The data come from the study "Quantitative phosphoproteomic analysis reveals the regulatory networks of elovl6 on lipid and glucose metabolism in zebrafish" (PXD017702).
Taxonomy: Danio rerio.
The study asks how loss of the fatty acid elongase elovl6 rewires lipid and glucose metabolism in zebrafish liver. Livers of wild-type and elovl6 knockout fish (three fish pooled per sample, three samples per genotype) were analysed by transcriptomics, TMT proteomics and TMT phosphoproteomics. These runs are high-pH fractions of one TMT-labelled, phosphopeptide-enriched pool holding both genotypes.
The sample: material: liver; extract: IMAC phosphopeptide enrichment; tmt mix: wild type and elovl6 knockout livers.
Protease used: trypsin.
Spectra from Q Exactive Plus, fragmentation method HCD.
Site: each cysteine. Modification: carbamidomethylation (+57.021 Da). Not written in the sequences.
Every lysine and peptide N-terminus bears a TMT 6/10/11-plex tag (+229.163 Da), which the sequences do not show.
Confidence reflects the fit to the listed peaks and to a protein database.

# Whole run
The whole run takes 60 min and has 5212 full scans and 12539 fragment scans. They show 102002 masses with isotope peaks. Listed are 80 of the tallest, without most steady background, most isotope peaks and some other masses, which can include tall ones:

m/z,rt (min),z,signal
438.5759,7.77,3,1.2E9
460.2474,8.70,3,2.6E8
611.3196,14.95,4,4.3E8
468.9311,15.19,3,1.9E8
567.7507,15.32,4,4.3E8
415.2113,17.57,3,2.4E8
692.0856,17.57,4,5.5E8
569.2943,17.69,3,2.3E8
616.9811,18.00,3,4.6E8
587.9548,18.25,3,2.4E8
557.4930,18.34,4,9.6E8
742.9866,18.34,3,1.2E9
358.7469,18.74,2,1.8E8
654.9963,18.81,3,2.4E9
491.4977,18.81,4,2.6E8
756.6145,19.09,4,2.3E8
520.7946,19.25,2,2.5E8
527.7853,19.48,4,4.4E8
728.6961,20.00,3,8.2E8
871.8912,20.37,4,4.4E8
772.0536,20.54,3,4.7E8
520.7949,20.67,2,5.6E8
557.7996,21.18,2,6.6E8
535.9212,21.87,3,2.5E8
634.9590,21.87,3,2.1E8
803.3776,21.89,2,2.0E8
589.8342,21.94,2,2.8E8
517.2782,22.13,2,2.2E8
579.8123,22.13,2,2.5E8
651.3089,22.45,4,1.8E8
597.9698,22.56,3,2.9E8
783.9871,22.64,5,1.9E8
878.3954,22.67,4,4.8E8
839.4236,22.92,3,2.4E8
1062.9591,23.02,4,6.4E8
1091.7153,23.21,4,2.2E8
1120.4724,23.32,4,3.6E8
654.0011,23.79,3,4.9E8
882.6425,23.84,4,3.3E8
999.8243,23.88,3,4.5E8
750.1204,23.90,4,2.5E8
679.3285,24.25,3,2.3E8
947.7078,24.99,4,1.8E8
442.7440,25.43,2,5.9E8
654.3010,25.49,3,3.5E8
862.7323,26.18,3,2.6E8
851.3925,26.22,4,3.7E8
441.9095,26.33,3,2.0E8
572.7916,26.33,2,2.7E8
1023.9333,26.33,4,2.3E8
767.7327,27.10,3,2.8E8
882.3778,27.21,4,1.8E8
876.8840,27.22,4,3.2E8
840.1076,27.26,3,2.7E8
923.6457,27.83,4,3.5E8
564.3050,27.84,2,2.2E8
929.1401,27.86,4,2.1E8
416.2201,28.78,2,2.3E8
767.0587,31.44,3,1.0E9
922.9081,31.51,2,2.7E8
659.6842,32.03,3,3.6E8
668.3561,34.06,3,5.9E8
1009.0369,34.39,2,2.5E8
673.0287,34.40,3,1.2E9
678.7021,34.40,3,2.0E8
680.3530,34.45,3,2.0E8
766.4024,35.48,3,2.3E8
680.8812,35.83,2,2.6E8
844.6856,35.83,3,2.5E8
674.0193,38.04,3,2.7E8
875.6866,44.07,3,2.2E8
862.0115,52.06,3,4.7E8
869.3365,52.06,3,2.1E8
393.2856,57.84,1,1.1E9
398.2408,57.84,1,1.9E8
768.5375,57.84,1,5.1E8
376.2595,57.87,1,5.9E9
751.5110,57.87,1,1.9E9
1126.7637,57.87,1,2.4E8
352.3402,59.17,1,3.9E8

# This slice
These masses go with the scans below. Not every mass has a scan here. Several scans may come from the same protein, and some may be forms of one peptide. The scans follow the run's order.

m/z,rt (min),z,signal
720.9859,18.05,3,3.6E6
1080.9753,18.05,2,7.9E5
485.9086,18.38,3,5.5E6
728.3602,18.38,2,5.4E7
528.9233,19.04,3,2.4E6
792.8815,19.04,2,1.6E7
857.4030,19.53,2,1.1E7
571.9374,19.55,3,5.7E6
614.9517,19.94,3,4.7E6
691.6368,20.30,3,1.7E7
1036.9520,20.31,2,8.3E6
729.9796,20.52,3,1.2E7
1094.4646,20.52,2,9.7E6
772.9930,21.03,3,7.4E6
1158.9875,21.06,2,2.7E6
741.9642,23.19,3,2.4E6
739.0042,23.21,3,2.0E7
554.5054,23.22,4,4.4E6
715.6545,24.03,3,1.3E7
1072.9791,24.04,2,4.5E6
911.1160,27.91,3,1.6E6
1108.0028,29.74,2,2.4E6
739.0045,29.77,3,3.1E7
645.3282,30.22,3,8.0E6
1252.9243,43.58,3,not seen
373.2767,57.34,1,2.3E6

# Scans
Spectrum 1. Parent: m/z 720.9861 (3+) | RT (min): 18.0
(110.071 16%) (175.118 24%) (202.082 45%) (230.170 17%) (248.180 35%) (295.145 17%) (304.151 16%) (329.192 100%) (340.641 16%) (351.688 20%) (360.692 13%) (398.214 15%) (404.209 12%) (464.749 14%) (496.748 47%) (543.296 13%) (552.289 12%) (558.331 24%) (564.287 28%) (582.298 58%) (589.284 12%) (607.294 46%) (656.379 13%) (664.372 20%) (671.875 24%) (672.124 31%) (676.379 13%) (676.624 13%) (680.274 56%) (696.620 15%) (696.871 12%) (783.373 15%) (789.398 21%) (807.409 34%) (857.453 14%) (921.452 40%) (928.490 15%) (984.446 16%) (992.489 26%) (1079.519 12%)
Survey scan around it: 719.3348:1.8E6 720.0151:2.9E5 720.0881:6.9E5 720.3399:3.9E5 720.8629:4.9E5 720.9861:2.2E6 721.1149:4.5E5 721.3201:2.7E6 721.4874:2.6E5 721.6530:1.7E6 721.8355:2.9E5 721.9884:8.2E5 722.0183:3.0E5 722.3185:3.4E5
Possible identities:
* M(ox)ETISNASSNSNPSS(ph)PGR	very high
From: PDS5 cohesin-associated factor B (pds5b, A0A0R4IP12)
Ions assigned: 175.118 -> y1; 202.082 -> internal-SN; 230.170 -> whole tag; 329.192 -> y3; 340.641 -> y6^2; 398.214 -> y4-H3PO4; 543.296 -> b3-CH4SO; 582.298 -> y6-H3PO4; 589.284 -> b3-H2O; 607.294 -> b3; 656.379 -> b4-CH4SO; 680.274 -> y6; 783.373 -> y8-H3PO4; 789.398 -> b5-H2O; 807.409 -> b5; 857.453 -> b6-CH4SO; 921.452 -> b6; 928.490 -> b7-CH4SO; 984.446 -> y10-H3PO4; 992.489 -> b7; 1079.519 -> b8

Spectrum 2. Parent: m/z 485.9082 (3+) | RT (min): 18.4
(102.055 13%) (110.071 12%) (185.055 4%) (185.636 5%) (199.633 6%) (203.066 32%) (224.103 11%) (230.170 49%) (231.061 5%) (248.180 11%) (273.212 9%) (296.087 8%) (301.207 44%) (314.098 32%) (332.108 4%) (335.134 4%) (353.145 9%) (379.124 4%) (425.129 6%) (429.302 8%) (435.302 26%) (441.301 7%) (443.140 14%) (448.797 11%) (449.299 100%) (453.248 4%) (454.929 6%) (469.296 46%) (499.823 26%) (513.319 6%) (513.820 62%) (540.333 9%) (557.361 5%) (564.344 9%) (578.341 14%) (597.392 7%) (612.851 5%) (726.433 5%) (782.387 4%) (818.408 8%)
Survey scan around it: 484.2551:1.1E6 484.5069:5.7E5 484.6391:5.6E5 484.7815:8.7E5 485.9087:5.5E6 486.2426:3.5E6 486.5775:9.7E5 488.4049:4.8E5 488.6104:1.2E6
Possible identities:
* APAAKEES(ph)D	very high
From: Nucleolin (ncl, B8JLQ3)
Ions assigned: 102.055 -> imm(E); 203.066 -> y2-H3PO4; 230.170 -> whole tag; 273.212 -> a1; 301.207 -> b1; 332.108 -> y3-H3PO4; 429.302 -> internal-AK; 441.301 -> a3; 449.299 -> b5^2; 453.248 -> p-H3PO4^3; 469.296 -> b3; 513.820 -> b6^2; 540.333 -> b4; 578.341 -> b7^2; 597.392 -> internal-PAAK; 612.851 -> b8-H3PO4^2; 726.433 -> internal-PAAKE; 818.408 -> y5-H3PO4

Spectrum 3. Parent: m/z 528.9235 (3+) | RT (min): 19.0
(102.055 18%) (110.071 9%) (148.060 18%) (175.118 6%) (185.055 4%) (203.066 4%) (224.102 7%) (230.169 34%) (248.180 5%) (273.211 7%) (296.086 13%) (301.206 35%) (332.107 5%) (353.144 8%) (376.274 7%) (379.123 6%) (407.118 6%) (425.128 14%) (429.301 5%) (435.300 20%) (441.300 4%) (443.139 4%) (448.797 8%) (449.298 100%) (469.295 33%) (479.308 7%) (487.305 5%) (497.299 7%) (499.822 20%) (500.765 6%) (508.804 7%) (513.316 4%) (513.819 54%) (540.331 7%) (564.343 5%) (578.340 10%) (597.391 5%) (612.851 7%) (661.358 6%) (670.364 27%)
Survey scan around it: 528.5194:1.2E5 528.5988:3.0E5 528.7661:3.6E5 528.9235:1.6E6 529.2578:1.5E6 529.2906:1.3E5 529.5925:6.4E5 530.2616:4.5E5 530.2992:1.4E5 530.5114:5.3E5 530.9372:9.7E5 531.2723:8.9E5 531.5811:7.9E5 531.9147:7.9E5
Relative to scan 2, this peptide measures about 129.05 Da heavier. Recurring here: that scan's b1, b3, b4, b5^2, b6^2 and b7^2.
Possible identities:
* APAAKEES(ph)DE	very high
From: Nucleolin (ncl, B8JLQ3)
Ions assigned: 102.055 -> imm(E); 148.060 -> y1; 230.169 -> whole tag; 273.211 -> a1; 301.206 -> b1; 332.107 -> y3-H3PO4; 429.301 -> internal-AK; 441.300 -> a3; 449.298 -> b5^2; 469.295 -> b3; 487.305 -> internal-KE; 513.819 -> b6^2; 540.331 -> b4; 578.340 -> b7^2; 597.391 -> internal-PAAK; 612.851 -> b8-H3PO4^2; 670.364 -> b9-H3PO4^2

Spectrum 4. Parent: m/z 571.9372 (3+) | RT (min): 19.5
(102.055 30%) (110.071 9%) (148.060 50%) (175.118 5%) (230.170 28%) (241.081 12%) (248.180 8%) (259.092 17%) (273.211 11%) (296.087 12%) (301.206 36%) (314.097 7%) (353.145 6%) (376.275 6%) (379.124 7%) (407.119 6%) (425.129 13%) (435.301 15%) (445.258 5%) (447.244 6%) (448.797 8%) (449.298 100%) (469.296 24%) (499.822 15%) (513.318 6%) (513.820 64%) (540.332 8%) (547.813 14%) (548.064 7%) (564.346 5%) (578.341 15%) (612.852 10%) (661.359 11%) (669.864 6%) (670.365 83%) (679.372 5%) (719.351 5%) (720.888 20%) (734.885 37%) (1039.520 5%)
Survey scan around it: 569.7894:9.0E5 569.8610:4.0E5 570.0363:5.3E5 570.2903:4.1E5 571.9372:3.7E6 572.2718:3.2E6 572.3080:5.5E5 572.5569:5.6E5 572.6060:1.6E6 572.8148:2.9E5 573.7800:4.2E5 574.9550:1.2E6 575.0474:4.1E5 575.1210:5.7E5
Compared with scan 3, this peptide measures about 129.04 Da heavier. Shared peaks include scan 3's b1, b3, b4, b5^2, b6^2, b7^2 and y1.
Possible identities:
* APAAKEES(ph)DEE	very high
From: Nucleolin (ncl, B8JLQ3)
Ions assigned: 102.055 -> imm(E); 148.060 -> y1; 230.170 -> whole tag; 259.092 -> y2-H2O; 273.211 -> a1; 301.206 -> b1; 449.298 -> b5^2; 469.296 -> b3; 513.820 -> b6^2; 540.332 -> b4; 578.341 -> b7^2; 612.852 -> b8-H3PO4^2; 670.365 -> b9-H3PO4^2; 719.351 -> b9^2; 734.885 -> b10-H3PO4^2

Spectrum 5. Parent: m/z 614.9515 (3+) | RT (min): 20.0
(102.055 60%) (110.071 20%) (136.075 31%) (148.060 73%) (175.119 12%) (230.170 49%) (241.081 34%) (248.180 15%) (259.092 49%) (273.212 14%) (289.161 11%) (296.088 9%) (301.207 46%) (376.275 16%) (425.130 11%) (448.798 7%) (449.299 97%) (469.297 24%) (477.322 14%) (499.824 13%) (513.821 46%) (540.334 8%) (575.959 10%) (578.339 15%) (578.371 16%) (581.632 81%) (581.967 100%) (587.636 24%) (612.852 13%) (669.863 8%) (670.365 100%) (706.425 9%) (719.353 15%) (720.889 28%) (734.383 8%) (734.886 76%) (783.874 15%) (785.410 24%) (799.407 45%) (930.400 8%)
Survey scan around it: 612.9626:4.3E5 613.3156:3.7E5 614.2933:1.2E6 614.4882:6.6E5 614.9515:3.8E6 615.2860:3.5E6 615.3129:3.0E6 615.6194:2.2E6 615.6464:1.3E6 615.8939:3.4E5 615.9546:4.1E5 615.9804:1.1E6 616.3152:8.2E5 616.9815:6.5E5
Against scan 4, this peptide measures about 129.04 Da heavier. The peaks in common include scan 4's b1, b3, b4, b5^2, b6^2, b7^2, b9^2 and y1.
Possible identities:
* APAAKEES(ph)DEEE	very high
From: Nucleolin (ncl, B8JLQ3)
Ions assigned: 102.055 -> imm(E); 148.060 -> y1; 230.170 -> whole tag; 259.092 -> y2-H2O; 273.212 -> a1; 301.207 -> b1; 449.299 -> b5^2; 469.297 -> b3; 513.821 -> b6^2; 540.334 -> b4; 578.339 -> b7^2; 612.852 -> b8-H3PO4^2; 670.365 -> b9-H3PO4^2; 719.353 -> b9^2; 734.886 -> b10-H3PO4^2; 783.874 -> b10^2; 799.407 -> b11-H3PO4^2

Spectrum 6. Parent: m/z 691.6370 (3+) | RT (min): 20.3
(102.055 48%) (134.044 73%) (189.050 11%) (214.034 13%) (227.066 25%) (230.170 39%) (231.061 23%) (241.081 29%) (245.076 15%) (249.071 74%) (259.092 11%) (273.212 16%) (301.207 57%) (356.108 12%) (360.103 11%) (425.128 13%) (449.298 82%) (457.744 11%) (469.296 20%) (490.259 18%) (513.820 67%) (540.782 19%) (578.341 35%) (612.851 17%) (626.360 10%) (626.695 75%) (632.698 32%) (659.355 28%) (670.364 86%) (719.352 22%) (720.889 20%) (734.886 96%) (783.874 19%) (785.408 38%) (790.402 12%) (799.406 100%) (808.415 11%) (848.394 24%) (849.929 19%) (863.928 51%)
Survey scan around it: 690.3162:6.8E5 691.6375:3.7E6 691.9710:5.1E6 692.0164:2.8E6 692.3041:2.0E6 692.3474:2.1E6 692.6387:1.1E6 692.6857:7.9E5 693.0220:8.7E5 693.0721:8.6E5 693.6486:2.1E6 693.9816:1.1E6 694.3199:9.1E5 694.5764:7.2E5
Compared with scan 5, this peptide measures about 230.06 Da heavier. Recurring here: that scan's b1, b3, b5^2, b6^2, b7^2, b9^2 and b10^2.
Possible identities:
* APAAKEES(ph)DEEEDD	very high
From: Nucleolin (ncl, B8JLQ3)
Ions assigned: 102.055 -> imm(E); 134.044 -> y1; 227.066 -> internal-DE-H2O; 230.170 -> whole tag; 231.061 -> y2-H2O; 241.081 -> internal-EE-H2O; 245.076 -> internal-DE; 249.071 -> y2; 259.092 -> internal-EE; 273.212 -> a1; 301.207 -> b1; 360.103 -> y3-H2O; 449.298 -> b5^2; 469.296 -> b3; 513.820 -> b6^2; 578.341 -> b7^2; 612.851 -> b8-H3PO4^2; 670.364 -> b9-H3PO4^2; 719.352 -> b9^2; 734.886 -> b10-H3PO4^2; 783.874 -> b10^2; 799.406 -> b11-H3PO4^2; 848.394 -> b11^2; 863.928 -> b12-H3PO4^2

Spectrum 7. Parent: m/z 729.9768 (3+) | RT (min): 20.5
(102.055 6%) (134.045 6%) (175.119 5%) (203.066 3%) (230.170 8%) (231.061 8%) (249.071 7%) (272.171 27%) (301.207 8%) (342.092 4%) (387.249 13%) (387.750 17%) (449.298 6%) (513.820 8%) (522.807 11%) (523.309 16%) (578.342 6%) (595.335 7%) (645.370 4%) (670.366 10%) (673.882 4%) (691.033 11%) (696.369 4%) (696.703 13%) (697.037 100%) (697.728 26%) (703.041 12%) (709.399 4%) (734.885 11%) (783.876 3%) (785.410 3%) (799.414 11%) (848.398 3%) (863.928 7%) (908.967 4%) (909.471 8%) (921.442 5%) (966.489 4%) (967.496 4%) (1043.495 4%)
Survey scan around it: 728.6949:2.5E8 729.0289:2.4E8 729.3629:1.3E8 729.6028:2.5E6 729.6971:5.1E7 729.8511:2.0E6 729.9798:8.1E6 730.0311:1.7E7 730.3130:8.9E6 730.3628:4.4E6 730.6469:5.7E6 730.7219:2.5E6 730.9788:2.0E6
Relative to scan 6, the neutral mass is about 115.02 Da heavier. The peaks in common include scan 6's b1, b5^2, b6^2, b7^2, b10^2, b11^2, y1 and y2.
Possible identities:
* APAAKEES(ph)DEEEDDD	very high
From: Nucleolin (ncl, B8JLQ3)
Ions assigned: 102.055 -> imm(E); 134.045 -> y1; 230.170 -> whole tag; 231.061 -> y2-H2O; 249.071 -> y2; 301.207 -> b1; 449.298 -> b5^2; 513.820 -> b6^2; 578.342 -> b7^2; 670.366 -> b9-H3PO4^2; 734.885 -> b10-H3PO4^2; 783.876 -> b10^2; 799.414 -> b11-H3PO4^2; 848.398 -> b11^2; 863.928 -> b12-H3PO4^2; 921.442 -> b13-H3PO4^2

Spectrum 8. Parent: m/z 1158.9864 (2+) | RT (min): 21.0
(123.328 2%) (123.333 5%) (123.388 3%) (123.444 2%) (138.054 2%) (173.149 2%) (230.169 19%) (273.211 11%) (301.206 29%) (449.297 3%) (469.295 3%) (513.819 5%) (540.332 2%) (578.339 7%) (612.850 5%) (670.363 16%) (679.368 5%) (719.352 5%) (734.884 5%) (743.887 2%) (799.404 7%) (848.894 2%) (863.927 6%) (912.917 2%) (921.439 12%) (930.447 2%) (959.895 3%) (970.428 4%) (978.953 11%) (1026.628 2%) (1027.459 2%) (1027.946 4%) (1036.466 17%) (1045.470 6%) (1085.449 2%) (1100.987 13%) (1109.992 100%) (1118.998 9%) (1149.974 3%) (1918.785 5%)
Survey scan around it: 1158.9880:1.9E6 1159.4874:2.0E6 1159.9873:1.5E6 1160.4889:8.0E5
Relative to scan 6, the neutral mass is about 244.07 Da heavier. Recurring here: scan 6's b1, b3 and b9^2. Moved by the same mass, divided by the ion's charge: that scan's b11^2 to 970.428 (b13^2 here).
Possible identities:
* APAAKEES(ph)DEEEDDDE	very high
From: Nucleolin (ncl, B8JLQ3)
Ions assigned: 230.169 -> whole tag; 273.211 -> a1; 301.206 -> b1; 469.295 -> b3; 540.332 -> b4; 612.850 -> b8-H3PO4^2; 670.363 -> b9-H3PO4^2; 719.352 -> b9^2; 734.884 -> b10-H3PO4^2; 799.404 -> b11-H3PO4^2; 863.927 -> b12-H3PO4^2; 912.917 -> b12^2; 921.439 -> b13-H3PO4^2; 959.895 -> y15-H3PO4^2; 970.428 -> b13^2; 978.953 -> b14-H3PO4^2; 1026.628 -> b6; 1027.946 -> b14^2; 1036.466 -> b15-H3PO4^2; 1085.449 -> b15^2; 1109.992 -> p-H3PO4^2; 1149.974 -> p-H2O^2; 1918.785 -> y15-H3PO4

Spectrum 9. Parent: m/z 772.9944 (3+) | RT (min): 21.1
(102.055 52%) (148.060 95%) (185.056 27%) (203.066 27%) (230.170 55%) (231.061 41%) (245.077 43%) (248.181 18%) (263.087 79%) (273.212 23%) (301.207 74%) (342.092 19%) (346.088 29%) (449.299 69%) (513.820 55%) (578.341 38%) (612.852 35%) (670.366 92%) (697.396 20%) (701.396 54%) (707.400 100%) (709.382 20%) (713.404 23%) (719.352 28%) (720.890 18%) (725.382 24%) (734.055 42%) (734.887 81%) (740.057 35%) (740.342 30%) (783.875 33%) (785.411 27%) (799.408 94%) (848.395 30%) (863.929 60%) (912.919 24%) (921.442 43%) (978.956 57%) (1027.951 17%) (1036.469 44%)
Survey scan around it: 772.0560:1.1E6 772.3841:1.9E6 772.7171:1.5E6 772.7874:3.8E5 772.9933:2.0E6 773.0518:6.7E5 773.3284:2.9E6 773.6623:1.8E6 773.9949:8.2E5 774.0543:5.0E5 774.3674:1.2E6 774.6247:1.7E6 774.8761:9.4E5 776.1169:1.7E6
Same neutral mass as scan 8, at another charge and at about the same time. Shared peaks include that scan's b1, b9^2, b12^2 and b14^2.
Possible identities:
* APAAKEES(ph)DEEEDDDE	very high
From: Nucleolin (ncl, B8JLQ3)
Ions assigned: 102.055 -> imm(E); 148.060 -> y1; 203.066 -> internal-DD-CO; 230.170 -> whole tag; 231.061 -> internal-DD; 245.077 -> y2-H2O; 263.087 -> y2; 273.212 -> a1; 301.207 -> b1; 346.088 -> internal-DDD; 449.299 -> b5^2; 513.820 -> b6^2; 578.341 -> b7^2; 612.852 -> b8-H3PO4^2; 670.366 -> b9-H3PO4^2; 719.352 -> b9^2; 734.887 -> b10-H3PO4^2; 783.875 -> b10^2; 799.408 -> b11-H3PO4^2; 848.395 -> b11^2; 863.929 -> b12-H3PO4^2; 912.919 -> b12^2; 921.442 -> b13-H3PO4^2; 978.956 -> b14-H3PO4^2; 1027.951 -> b14^2; 1036.469 -> b15-H3PO4^2

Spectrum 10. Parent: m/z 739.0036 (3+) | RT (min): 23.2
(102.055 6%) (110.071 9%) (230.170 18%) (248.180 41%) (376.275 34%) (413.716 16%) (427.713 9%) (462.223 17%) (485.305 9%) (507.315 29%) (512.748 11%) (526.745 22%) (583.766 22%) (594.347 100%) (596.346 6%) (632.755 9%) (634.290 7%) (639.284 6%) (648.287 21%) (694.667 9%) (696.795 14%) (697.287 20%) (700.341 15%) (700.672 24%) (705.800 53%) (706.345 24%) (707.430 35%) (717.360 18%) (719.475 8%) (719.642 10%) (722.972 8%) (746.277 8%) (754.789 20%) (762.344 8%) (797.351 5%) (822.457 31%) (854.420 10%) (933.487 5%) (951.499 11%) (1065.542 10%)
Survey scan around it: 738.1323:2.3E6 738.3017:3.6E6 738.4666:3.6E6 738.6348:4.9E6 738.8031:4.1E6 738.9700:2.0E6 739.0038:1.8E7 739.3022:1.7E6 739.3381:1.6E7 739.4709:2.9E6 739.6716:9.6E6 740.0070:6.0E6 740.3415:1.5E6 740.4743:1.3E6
Possible identities:
* LDSGDHS(ph)ENEDISMK	very high
From: PDS5 cohesin-associated factor B (pds5b, A0A0R4IP12)
Ions assigned: 102.055 -> imm(E); 110.071 -> imm(H); 230.170 -> whole tag; 376.275 -> y1; 427.713 -> b6^2; 462.223 -> b7-H3PO4^2; 507.315 -> y2; 526.745 -> b8-H3PO4^2; 583.766 -> b9-H3PO4^2; 594.347 -> y3; 632.755 -> b9^2; 648.287 -> b10-H3PO4^2; 705.800 -> b11-H3PO4^2; 706.345 -> p-H3PO4^3; 707.430 -> y4; 717.360 -> b5; 746.277 -> b11-NH3^2; 754.789 -> b11^2; 762.344 -> b12-H3PO4^2; 822.457 -> y5; 854.420 -> b6; 933.487 -> y6-H2O; 951.499 -> y6; 1065.542 -> y7

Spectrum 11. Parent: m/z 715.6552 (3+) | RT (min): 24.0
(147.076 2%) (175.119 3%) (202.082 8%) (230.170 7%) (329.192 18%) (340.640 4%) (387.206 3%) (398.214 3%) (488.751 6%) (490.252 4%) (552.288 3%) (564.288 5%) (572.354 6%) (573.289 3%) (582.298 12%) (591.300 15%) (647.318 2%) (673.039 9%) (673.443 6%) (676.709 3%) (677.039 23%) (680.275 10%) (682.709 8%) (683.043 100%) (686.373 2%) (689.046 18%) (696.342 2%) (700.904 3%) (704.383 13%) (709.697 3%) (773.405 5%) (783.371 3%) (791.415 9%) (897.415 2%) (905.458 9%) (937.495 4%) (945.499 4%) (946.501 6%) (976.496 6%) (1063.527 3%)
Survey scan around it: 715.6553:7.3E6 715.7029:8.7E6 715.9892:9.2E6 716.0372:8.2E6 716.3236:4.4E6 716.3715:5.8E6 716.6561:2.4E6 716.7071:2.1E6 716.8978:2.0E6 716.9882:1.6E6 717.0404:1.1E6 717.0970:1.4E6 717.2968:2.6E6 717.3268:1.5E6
Compared with scan 1, the neutral mass is about 15.99 Da lighter. Recurring here: that scan's y1, y3, y6 and y6^2. Moved by the same mass: scan 1's b3 to 591.300, b5 to 791.415, b6 to 905.458, b7 to 976.496, b8 to 1063.527.
Possible identities:
* METISNASSNSNPSS(ph)PGR	high
From: PDS5 cohesin-associated factor B (pds5b, A0A0R4IP12)
Ions assigned: 175.119 -> y1; 230.170 -> whole tag; 329.192 -> y3; 340.640 -> y6^2; 398.214 -> y4-H3PO4; 490.252 -> b2; 573.289 -> b3-H2O; 582.298 -> y6-H3PO4; 591.300 -> b3; 680.275 -> y6; 686.373 -> b4-H2O; 696.342 -> y7-H3PO4; 704.383 -> b4; 773.405 -> b5-H2O; 783.371 -> y8-H3PO4; 791.415 -> b5; 897.415 -> y9-H3PO4; 905.458 -> b6; 976.496 -> b7; 1063.527 -> b8

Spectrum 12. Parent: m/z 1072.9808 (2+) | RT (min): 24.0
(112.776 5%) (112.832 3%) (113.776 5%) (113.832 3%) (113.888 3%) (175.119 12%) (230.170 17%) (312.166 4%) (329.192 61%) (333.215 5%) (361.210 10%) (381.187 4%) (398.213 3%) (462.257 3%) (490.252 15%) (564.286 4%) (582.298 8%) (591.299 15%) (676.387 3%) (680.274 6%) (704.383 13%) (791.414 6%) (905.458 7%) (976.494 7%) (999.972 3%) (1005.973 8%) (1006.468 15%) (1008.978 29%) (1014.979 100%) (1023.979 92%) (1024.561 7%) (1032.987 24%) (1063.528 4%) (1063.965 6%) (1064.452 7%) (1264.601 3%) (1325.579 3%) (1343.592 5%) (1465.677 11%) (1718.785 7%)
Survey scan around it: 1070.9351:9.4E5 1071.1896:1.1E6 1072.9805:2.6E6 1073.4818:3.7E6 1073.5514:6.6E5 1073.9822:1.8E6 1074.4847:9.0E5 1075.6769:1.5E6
Same neutral mass as scan 11, in a different charge state and at about the same time. Shared peaks include that scan's b4, b5, b6, b7, b8, y1, y3 and y6.
Possible identities:
* METISNASSNSNPSS(ph)PGR	very high
From: PDS5 cohesin-associated factor B (pds5b, A0A0R4IP12)
Ions assigned: 175.119 -> y1; 230.170 -> whole tag; 312.166 -> y3-NH3; 329.192 -> y3; 333.215 -> a1; 361.210 -> b1; 398.213 -> y4-H3PO4; 462.257 -> a2; 490.252 -> b2; 582.298 -> y6-H3PO4; 591.299 -> b3; 676.387 -> a4; 680.274 -> y6; 704.383 -> b4; 791.414 -> b5; 905.458 -> b6; 976.494 -> b7; 1023.979 -> p-H3PO4^2; 1063.528 -> b8; 1063.965 -> p-H2O^2; 1064.452 -> p-NH3^2; 1264.601 -> b10; 1343.592 -> y14-H3PO4; 1465.677 -> b12; 1718.785 -> b15-H3PO4

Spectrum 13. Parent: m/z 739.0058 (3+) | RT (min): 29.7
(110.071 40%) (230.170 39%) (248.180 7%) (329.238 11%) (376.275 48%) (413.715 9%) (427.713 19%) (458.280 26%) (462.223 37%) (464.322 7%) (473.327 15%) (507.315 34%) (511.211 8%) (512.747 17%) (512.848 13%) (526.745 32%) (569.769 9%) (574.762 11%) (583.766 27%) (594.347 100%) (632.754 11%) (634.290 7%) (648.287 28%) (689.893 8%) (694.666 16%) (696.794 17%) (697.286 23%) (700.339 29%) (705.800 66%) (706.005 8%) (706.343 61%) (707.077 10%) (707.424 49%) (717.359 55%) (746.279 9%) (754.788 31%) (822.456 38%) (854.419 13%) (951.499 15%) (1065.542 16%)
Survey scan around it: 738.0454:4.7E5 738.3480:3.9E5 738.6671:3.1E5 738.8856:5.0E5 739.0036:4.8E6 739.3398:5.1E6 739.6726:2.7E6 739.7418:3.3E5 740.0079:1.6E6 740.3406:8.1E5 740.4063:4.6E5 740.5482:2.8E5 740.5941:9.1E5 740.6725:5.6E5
The same precursor as scan 10, but 6 min later. The peaks in common include scan 10's b11^2, y1, y2, y3, y4, y5, y6 and y7.
Possible identities:
* LDSGDHS(ph)ENEDISMK	very high
From: PDS5 cohesin-associated factor B (pds5b, A0A0R4IP12)
Ions assigned: 110.071 -> imm(H); 230.170 -> whole tag; 376.275 -> y1; 427.713 -> b6^2; 458.280 -> b2; 462.223 -> b7-H3PO4^2; 507.315 -> y2; 511.211 -> b7^2; 526.745 -> b8-H3PO4^2; 583.766 -> b9-H3PO4^2; 594.347 -> y3; 632.754 -> b9^2; 648.287 -> b10-H3PO4^2; 705.800 -> b11-H3PO4^2; 706.343 -> p-H3PO4^3; 707.424 -> y4; 717.359 -> b5; 746.279 -> b11-NH3^2; 754.788 -> b11^2; 822.456 -> y5; 854.419 -> b6; 951.499 -> y6; 1065.542 -> y7

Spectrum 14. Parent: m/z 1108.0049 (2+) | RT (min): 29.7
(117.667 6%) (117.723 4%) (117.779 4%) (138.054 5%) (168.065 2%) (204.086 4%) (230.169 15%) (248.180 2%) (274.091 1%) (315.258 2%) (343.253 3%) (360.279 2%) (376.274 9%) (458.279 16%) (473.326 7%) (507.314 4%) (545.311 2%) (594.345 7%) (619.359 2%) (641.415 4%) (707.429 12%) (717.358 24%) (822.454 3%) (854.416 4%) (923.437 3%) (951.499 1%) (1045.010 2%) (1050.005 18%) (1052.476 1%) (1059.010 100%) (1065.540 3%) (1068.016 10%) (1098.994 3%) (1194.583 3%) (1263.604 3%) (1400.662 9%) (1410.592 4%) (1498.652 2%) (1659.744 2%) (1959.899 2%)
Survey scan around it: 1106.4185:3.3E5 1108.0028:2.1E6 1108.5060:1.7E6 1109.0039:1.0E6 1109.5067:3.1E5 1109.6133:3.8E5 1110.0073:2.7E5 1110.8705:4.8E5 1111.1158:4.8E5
The same neutral mass as scan 13, at another charge and at about the same time. The peaks in common include that scan's b6, y1, y2, y3, y4, y5, y6 and y7.
Possible identities:
* LDSGDHS(ph)ENEDISMK	very high
From: PDS5 cohesin-associated factor B (pds5b, A0A0R4IP12)
Ions assigned: 230.169 -> whole tag; 315.258 -> a1; 343.253 -> b1; 376.274 -> y1; 458.279 -> b2; 507.314 -> y2; 545.311 -> b3; 594.345 -> y3; 707.429 -> y4; 717.358 -> b5; 822.454 -> y5; 854.416 -> b6; 923.437 -> b7-H3PO4; 951.499 -> y6; 1052.476 -> b8-H3PO4; 1059.010 -> p-H3PO4^2; 1065.540 -> y7; 1098.994 -> p-H2O^2; 1194.583 -> y8; 1263.604 -> y9-H3PO4; 1400.662 -> y10-H3PO4; 1410.592 -> b11-H3PO4; 1659.744 -> y13-H3PO4

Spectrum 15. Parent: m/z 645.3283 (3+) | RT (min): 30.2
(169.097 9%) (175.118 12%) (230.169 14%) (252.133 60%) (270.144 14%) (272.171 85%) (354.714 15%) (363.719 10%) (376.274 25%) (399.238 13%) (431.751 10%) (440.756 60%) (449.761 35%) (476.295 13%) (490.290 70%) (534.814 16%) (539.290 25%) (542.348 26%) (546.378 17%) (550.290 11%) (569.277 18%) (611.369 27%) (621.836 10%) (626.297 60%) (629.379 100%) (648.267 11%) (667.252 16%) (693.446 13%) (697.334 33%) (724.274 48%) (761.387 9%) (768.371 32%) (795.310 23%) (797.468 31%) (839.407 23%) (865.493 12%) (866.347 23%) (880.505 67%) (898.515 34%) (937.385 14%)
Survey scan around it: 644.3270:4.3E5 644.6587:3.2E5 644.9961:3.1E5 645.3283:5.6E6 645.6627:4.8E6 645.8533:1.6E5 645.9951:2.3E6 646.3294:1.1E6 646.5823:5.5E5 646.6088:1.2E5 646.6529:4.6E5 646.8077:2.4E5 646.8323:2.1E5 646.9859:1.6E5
Possible identities:
* LAGASPATVAAAGGGNS(ph)PR	very high
From: Protein flightless-1 homolog (flii, F8WK50)
Ions assigned: 169.097 -> internal-PA; 175.118 -> y1; 230.169 -> whole tag; 252.133 -> internal-PAT-H2O; 270.144 -> internal-PAT; 272.171 -> y2; 542.348 -> b4; 569.277 -> y6-H3PO4; 611.369 -> b5-H2O; 626.297 -> y7-H3PO4; 629.379 -> b5; 667.252 -> y6; 697.334 -> y8-H3PO4; 724.274 -> y7; 768.371 -> y9-H3PO4; 795.310 -> y8; 797.468 -> b7; 839.407 -> y10-H3PO4; 866.347 -> y9; 880.505 -> b8-H2O; 898.515 -> b8; 937.385 -> y10

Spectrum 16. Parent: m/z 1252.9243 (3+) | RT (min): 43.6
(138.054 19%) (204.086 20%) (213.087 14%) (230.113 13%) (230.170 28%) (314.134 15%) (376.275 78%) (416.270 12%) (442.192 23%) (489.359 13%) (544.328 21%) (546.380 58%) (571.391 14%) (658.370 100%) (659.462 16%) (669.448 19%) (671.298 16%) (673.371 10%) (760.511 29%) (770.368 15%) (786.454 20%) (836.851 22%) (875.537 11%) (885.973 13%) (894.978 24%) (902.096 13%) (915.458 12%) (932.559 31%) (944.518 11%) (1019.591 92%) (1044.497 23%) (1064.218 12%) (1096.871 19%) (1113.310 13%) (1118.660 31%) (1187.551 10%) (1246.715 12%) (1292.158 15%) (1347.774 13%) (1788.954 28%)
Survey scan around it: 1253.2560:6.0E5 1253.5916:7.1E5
Possible identities:
* SVGANPCEGT(ph)DEEDVVPDTQTQVSGDTLGIK	very high
From: Replication timing regulatory factor 1 (rif1, B0UY57)
Ions assigned: 213.087 -> internal-PD; 230.113 -> internal-TQ; 230.170 -> whole tag; 314.134 -> internal-PDT; 376.275 -> y1; 416.270 -> b2; 442.192 -> internal-PDTQ; 489.359 -> y2; 544.328 -> b4; 546.380 -> y3; 658.370 -> b5; 659.462 -> y4; 671.298 -> internal-PDTQTQ; 760.511 -> y5; 875.537 -> y6; 885.973 -> y15-H2O^2; 894.978 -> y15^2; 915.458 -> b7; 932.559 -> y7; 944.518 -> y16^2; 1019.591 -> y8; 1044.497 -> b8; 1118.660 -> y9; 1246.715 -> y10; 1347.774 -> y11; 1788.954 -> y15

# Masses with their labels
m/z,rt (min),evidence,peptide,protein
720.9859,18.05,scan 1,M(ox)ETISNASSNSNPSS(ph)PGR,pds5b
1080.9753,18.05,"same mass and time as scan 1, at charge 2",M(ox)ETISNASSNSNPSS(ph)PGR,pds5b
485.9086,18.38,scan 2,APAAKEES(ph)D,ncl
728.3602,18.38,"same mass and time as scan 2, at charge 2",APAAKEES(ph)D,ncl
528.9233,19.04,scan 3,APAAKEES(ph)DE,ncl
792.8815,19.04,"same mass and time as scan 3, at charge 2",APAAKEES(ph)DE,ncl
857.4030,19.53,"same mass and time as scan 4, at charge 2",APAAKEES(ph)DEE,ncl
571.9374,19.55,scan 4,APAAKEES(ph)DEE,ncl
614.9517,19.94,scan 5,APAAKEES(ph)DEEE,ncl
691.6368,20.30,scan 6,APAAKEES(ph)DEEEDD,ncl
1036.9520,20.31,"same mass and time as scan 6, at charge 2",APAAKEES(ph)DEEEDD,ncl
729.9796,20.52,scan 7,APAAKEES(ph)DEEEDDD,ncl
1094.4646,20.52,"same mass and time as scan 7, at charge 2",APAAKEES(ph)DEEEDDD,ncl
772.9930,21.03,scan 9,APAAKEES(ph)DEEEDDDE,ncl
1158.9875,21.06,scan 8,APAAKEES(ph)DEEEDDDE,ncl
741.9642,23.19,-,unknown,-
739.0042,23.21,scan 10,LDSGDHS(ph)ENEDISMK,pds5b
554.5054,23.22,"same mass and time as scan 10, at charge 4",LDSGDHS(ph)ENEDISMK,pds5b
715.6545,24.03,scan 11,METISNASSNSNPSS(ph)PGR,pds5b
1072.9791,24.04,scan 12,METISNASSNSNPSS(ph)PGR,pds5b
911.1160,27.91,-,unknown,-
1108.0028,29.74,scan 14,LDSGDHS(ph)ENEDISMK,pds5b
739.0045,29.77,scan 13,LDSGDHS(ph)ENEDISMK,pds5b
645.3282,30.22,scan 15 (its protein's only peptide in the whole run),LAGASPATVAAAGGGNS(ph)PR,flii (rests on one peptide)
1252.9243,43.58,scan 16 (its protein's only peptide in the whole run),SVGANPCEGT(ph)DEEDVVPDTQTQVSGDTLGIK,rif1 (rests on one peptide)
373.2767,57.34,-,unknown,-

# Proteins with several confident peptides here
- Scans 1, 10, 11, 12, 13 and 14: 2 peptides of PDS5 cohesin-associated factor B (pds5b, A0A0R4IP12). These scans cover residues 1151-1168 and 1173-1187 of its 1408 residues.
- Scans 2, 3, 4, 5, 6, 7, 8 and 9: 7 peptides of Nucleolin (ncl, B8JLQ3). These scans cover residues 192-207 of its 704 residues.